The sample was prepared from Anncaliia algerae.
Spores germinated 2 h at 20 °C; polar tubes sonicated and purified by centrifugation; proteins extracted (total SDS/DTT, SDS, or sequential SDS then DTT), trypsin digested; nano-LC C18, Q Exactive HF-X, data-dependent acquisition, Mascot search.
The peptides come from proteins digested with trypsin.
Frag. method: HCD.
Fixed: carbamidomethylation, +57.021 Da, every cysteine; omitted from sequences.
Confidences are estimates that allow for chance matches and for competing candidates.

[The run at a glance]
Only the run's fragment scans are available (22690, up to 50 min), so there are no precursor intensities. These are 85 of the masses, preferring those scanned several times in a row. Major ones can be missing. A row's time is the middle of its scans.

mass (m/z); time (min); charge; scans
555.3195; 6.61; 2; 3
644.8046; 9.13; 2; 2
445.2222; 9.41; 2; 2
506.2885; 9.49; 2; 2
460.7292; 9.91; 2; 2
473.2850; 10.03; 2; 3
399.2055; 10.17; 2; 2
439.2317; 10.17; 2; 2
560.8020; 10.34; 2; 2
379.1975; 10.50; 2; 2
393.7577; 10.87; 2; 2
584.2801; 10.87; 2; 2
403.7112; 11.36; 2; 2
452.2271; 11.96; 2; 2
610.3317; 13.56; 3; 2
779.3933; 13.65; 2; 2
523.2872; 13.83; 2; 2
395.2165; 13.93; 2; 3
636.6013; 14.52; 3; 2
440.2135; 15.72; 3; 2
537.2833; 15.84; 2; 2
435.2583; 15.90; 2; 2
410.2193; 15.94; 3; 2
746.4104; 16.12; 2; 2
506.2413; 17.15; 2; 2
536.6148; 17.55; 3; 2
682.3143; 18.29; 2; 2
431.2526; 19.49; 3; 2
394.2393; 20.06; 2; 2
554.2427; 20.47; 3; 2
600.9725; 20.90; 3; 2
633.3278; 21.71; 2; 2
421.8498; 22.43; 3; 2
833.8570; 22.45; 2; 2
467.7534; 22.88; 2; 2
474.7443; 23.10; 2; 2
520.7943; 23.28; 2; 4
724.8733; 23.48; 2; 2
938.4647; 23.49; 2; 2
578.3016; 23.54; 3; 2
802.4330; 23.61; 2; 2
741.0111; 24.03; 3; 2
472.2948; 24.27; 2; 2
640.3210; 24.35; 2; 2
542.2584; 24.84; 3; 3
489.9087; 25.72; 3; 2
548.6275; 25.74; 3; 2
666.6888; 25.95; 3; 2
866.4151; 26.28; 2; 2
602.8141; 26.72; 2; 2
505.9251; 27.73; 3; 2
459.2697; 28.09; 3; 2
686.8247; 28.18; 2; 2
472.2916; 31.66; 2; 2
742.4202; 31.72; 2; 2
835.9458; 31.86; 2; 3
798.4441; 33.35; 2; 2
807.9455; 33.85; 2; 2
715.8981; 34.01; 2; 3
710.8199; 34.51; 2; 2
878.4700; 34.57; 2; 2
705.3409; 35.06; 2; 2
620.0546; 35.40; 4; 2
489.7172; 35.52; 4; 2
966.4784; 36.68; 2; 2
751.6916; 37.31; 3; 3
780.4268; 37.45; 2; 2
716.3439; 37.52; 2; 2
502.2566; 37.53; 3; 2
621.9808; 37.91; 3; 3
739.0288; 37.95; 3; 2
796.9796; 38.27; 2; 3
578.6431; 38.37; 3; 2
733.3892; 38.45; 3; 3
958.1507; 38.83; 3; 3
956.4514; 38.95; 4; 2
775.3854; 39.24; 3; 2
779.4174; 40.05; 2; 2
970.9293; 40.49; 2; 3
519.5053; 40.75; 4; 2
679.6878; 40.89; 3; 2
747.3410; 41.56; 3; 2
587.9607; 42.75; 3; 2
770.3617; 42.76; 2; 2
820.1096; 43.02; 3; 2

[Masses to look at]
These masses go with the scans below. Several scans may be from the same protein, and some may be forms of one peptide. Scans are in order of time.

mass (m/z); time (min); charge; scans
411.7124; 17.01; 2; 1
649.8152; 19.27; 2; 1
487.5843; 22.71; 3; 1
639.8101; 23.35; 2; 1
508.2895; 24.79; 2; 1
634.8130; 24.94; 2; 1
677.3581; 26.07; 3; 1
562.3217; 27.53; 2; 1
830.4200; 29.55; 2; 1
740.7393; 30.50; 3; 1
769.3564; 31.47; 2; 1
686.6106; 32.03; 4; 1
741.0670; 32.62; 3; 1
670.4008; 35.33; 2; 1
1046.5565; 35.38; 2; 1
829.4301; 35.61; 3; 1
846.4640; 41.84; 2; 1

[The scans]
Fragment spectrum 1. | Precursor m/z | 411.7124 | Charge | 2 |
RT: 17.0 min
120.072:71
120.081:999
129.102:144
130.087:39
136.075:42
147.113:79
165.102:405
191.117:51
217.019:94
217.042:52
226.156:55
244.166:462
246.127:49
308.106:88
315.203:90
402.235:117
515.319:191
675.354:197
Best candidate: FCLSAPK
How sure: confident
Peak labels:
ion	m/z
F immonium	120.081
y1-H2O	129.102
y1-NH3	130.087
y1	147.113
y2-H2O	226.156
y2	244.166
b2	308.106
y3	315.203
y4	402.235
y5	515.319
y6	675.354

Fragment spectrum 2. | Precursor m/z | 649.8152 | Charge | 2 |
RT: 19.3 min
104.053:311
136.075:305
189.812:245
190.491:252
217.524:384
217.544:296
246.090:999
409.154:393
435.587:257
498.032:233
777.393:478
Best candidate: MNYLMQQGVSK
How sure: probable
Peak labels:
ion	m/z
M immonium	104.053
Y immonium	136.075
b2	246.090
b3	409.154
y7	777.393

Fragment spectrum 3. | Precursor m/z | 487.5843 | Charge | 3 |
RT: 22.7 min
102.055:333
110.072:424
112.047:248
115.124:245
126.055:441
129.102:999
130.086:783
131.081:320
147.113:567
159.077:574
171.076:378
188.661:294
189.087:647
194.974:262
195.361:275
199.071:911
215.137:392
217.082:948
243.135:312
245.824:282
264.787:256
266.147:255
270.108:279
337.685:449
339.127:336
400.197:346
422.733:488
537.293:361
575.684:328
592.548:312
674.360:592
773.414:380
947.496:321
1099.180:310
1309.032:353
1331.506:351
Best candidate: ESASELAVHYLNK
How sure: confident
Peak labels:
ion	m/z
a1	102.055
H immonium	110.072
y1-H2O	129.102
y1-NH3	130.086
y2++	131.081
y1	147.113
int SA	159.077
a2	189.087
b2-H2O	199.071
int EL-CO	215.137
b2	217.082
int EL	243.135
b3-H2O	270.108
y5++	337.685
int VHY	400.197
y7++	422.733
y5	674.360

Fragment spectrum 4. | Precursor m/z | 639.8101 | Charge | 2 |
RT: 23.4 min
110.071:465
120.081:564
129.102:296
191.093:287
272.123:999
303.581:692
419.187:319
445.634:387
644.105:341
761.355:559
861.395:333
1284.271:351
Best candidate: DGVFVFNSEHK
How sure: probable
Peak labels:
ion	m/z
H immonium	110.071
F immonium	120.081
y1-H2O	129.102
b3	272.123
b4	419.187
y6	761.355

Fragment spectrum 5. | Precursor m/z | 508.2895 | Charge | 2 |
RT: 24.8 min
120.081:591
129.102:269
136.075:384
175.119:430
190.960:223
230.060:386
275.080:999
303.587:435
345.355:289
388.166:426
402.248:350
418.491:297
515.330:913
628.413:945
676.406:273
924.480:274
Best candidate: CNILLLNR
How sure: confident
Peak labels:
ion	m/z
y1	175.119
b2	275.080
b3	388.166
y3	402.248
y4	515.330
y5	628.413

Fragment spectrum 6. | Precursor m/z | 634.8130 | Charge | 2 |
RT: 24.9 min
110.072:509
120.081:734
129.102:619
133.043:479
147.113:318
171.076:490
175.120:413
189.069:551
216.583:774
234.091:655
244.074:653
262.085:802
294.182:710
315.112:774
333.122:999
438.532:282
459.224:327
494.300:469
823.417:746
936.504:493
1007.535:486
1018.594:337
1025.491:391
Best candidate: CTALAEESIFK
How sure: confident
Peak labels:
ion	m/z
F immonium	120.081
y1-H2O	129.102
a1	133.043
y1	147.113
a2	234.091
b2-H2O	244.074
b2	262.085
y2	294.182
b3-H2O	315.112
b3	333.122
y4	494.300
y7	823.417
y8	936.504
y9	1007.535

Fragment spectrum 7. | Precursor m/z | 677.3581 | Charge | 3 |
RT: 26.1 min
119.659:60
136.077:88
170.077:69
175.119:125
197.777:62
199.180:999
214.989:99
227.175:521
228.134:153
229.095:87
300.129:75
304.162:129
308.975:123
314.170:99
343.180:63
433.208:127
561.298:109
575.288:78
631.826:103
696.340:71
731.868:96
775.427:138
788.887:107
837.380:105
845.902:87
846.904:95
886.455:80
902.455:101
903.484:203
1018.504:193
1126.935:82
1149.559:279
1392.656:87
Best candidate: IIINNAELMDQTIKEER
How sure: confident
Peak labels:
ion	m/z
y1	175.119
a2	199.180
b2	227.175
int IN	228.134
int NN	229.095
int NNA	300.129
y2	304.162
int AEL	314.170
y3	433.208
y4	561.298
y9++	575.288
y10++	631.826
y11++	696.340
y12++	731.868
y6	775.427
y13++	788.887
y14-NH3++	837.380
y14++	845.902
y7-NH3	886.455
y15++	902.455
y7	903.484
y8	1018.504
y9	1149.559

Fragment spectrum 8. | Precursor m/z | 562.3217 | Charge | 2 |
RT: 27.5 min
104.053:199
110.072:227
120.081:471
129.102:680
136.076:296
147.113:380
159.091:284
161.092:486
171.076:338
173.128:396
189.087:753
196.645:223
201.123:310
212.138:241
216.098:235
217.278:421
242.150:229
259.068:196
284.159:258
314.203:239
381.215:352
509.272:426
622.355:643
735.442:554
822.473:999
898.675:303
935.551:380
Best candidate: TSLSLIQSFK
How sure: confident
Peak labels:
ion	m/z
F immonium	120.081
y1-H2O	129.102
y1	147.113
a2	161.092
b2-H2O	171.076
int SL-CO	173.128
b2	189.087
int SL	201.123
int QS	216.098
int IQ	242.150
b3-H2O	284.159
y3	381.215
y4	509.272
y5	622.355
y6	735.442
y7	822.473
y8	935.551

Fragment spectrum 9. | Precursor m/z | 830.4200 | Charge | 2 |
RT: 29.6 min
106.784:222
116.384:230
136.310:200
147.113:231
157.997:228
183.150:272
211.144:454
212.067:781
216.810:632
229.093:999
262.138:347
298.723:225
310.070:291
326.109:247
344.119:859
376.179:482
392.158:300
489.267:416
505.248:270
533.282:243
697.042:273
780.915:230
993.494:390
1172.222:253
Best candidate: NNDPLLYNNIINDK
How sure: confident
Peak labels:
ion	m/z
y1	147.113
int PL-CO	183.150
int PL	211.144
b2-NH3	212.067
b2	229.093
y2	262.138
b3-H2O	326.109
b3	344.119
y3	376.179
int YNN	392.158
y4	489.267
y8	993.494

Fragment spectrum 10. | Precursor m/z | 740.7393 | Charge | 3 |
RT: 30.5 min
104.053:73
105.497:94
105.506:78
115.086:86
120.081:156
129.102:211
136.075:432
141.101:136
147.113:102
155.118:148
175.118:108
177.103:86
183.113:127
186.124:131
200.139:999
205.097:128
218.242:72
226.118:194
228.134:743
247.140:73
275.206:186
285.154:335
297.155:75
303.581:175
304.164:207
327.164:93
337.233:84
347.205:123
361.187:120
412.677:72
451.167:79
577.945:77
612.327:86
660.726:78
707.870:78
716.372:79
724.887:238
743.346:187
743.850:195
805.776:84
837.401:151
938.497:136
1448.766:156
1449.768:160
Best candidate: NIGLGFVAPQTAINGTYIDKK
How sure: probable
Peak labels:
ion	m/z
F immonium	120.081
y1-H2O	129.102
Y immonium	136.075
y1	147.113
int GF-CO	177.103
a2	200.139
int GF	205.097
int PQ	226.118
b2	228.134
y2	275.206
b3	285.154
int APQ	297.155
int GFV	304.164
int PQT	327.164
y11++	612.327
y13-NH3++	716.372
y13++	724.887
y8	938.497
y13	1448.766
y13 iso1	1449.768

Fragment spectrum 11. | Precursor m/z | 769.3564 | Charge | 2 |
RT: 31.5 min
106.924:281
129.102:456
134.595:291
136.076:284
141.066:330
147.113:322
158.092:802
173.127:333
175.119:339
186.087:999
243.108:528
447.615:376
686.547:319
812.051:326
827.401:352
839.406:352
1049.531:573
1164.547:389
Best candidate: NAGMDPIETVTMMK
How sure: probable
Peak labels:
ion	m/z
y1-H2O	129.102
y1	147.113
a2	158.092
b2	186.087
b3	243.108
y7	839.406
y9	1049.531
y10	1164.547

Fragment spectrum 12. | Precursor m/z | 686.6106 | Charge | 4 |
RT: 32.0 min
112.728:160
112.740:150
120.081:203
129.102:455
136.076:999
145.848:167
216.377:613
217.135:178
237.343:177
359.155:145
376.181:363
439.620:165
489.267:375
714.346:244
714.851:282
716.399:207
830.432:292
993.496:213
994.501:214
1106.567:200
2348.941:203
Against scan 9, this peptide measures about 1083.59 Da heavier. Recurring here: that scan's y3, y4 and y8.
Best candidate: EKVDLEEIKNNDPLLYNNIINDK
How sure: probable
Peak labels:
ion	m/z
y1-H2O	129.102
Y immonium	136.076
y3-NH3	359.155
y3	376.181
y4	489.267
b12++	714.346
b12++ iso1	714.851
y6	716.399
y7	830.432
y8	993.496
y8 iso1	994.501
y9	1106.567

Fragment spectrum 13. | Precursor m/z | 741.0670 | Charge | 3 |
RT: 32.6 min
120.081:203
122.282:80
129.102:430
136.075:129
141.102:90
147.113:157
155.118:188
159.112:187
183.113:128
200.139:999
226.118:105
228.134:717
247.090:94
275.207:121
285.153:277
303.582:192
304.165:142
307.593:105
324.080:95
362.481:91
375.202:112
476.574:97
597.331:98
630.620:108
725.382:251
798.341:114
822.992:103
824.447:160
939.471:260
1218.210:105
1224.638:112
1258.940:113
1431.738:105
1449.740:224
Against scan 10, this peptide measures about 0.98 Da heavier. The peaks in common include scan 10's b2, b3, y1 and y2. Shifted by that mass, divided by the ion's charge: scan 10's y8 to 939.471, y13 to 1449.740, y13++ to 725.382.
Best candidate: NIGLGFVAPQTAIN[+0.9840]GTYIDKK
How sure: probable
Peak labels:
ion	m/z
F immonium	120.081
y1-H2O	129.102
Y immonium	136.075
y1	147.113
a2	200.139
int PQ	226.118
b2	228.134
y2	275.207
b3	285.153
int GFV	304.165
int GLGF	375.202
y13++	725.382
y7	824.447
y8	939.471
y11	1224.638
y13-H2O	1431.738
y13	1449.740

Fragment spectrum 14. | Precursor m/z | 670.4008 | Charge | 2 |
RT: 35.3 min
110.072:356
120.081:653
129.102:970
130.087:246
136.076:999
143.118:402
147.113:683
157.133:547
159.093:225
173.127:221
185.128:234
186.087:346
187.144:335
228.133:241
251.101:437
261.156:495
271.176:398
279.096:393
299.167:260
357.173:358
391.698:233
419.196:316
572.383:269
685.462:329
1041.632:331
Best candidate: AGGINEILVLVNK
How sure: confident
Peak labels:
ion	m/z
y1-H2O	129.102
y1-NH3	130.087
y1	147.113
b3	186.087
int GGI	228.133
y2	261.156
y5	572.383
y6	685.462
y9	1041.632

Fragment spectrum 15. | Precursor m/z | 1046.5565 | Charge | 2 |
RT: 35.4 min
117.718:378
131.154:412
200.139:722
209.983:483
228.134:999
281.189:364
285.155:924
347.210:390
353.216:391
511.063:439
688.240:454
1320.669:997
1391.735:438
Relative to scan 10, the neutral mass is about 128.10 Da lighter. The peaks in common include scan 10's b2 and b3. Shifted by that mass: that scan's y13 to 1320.669 (y12 here).
Best candidate: NIGLGFVAPQTAINGTYIDK
How sure: possible
Peak labels:
ion	m/z
a2	200.139
b2	228.134
b3	285.155
y12	1320.669
y13	1391.735

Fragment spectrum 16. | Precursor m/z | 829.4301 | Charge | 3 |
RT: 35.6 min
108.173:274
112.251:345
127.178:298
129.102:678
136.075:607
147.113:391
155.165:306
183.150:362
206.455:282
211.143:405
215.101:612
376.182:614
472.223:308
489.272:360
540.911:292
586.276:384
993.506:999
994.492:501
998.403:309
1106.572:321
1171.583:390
Compared with scan 12, this peptide measures about 257.14 Da lighter. Recurring here: scan 12's y3, y4, y8 and y9.
Best candidate: VDLEEIKNNDPLLYNNIINDK
How sure: probable
Peak labels:
ion	m/z
y1-H2O	129.102
Y immonium	136.075
y1	147.113
int PL-CO	183.150
int PL	211.143
b2	215.101
y3	376.182
y4	489.272
b5	586.276
y8	993.506
y9	1106.572

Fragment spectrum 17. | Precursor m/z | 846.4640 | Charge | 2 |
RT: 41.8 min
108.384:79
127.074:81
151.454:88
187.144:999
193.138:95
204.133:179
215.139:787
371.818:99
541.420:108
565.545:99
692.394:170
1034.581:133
Best candidate: TIITNDGATILDFLGK
How sure: probable
Peak labels:
ion	m/z
a2	187.144
y2	204.133
b2	215.139
y6	692.394
y10	1034.581

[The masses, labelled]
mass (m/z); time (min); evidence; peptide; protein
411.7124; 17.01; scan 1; FCLSAPK; T-complex protein 1, delta subunit (A0A059F5L4)
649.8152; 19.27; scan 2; MNYLMQQGVSK; T-complex protein 1, delta subunit (A0A059F5L4)
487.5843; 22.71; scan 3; ESASELAVHYLNK; T-complex protein 1, delta subunit (A0A059F5L4)
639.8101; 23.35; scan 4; DGVFVFNSEHK; T-complex protein 1, delta subunit (A0A059F5L4)
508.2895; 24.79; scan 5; CNILLLNR; SEC63 domain-containing protein (A0A059EZ59)
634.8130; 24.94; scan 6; CTALAEESIFK; T-complex protein 1, delta subunit (A0A059F5L4)
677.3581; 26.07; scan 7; IIINNAELMDQTIKEER; T-complex protein 1, delta subunit (A0A059F5L4)
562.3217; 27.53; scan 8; TSLSLIQSFK; SEC63 domain-containing protein (A0A059EZ59)
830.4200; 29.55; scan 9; NNDPLLYNNIINDK; 40S ribosomal protein S8 (A0A059F1A0)
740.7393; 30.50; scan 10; NIGLGFVAPQTAINGTYIDKK; Small ribosomal subunit protein uS17 (A0A059F332)
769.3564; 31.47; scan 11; NAGMDPIETVTMMK; T-complex protein 1, delta subunit (A0A059F5L4)
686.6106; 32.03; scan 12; EKVDLEEIKNNDPLLYNNIINDK; 40S ribosomal protein S8 (A0A059F1A0)
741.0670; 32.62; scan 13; NIGLGFVAPQTAIN[+0.9840]GTYIDKK; Small ribosomal subunit protein uS17 (A0A059F332)
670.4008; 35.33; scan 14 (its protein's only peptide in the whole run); AGGINEILVLVNK; Elongation factor 1 alpha-like protein (A0A059F4D6) (rests on one peptide)
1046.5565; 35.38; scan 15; NIGLGFVAPQTAINGTYIDK (uncertain); Small ribosomal subunit protein uS17 (A0A059F332), if the peptide is right
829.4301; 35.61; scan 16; VDLEEIKNNDPLLYNNIINDK; 40S ribosomal protein S8 (A0A059F1A0)
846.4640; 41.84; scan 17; TIITNDGATILDFLGK; T-complex protein 1, delta subunit (A0A059F5L4)

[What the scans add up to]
- Scans 1, 2, 3, 4, 6, 7, 11 and 17: 8 peptides of T-complex protein 1, delta subunit (H312_00312, A0A059F5L4). These scans cover residues 46-61, 100-110, 120-130, 278-284, 291-307, 334-346, 392-402 and 482-495 of its 548 residues.
- Scans 5 and 8: 2 peptides of SEC63 domain-containing protein (H312_02576, A0A059EZ59). These scans cover residues 145-154 and 161-168 of its 348 residues.
- Scans 9, 12 and 16: 3 peptides of 40S ribosomal protein S8 (H312_01716, A0A059F1A0). These scans cover residues 111-133 of its 170 residues.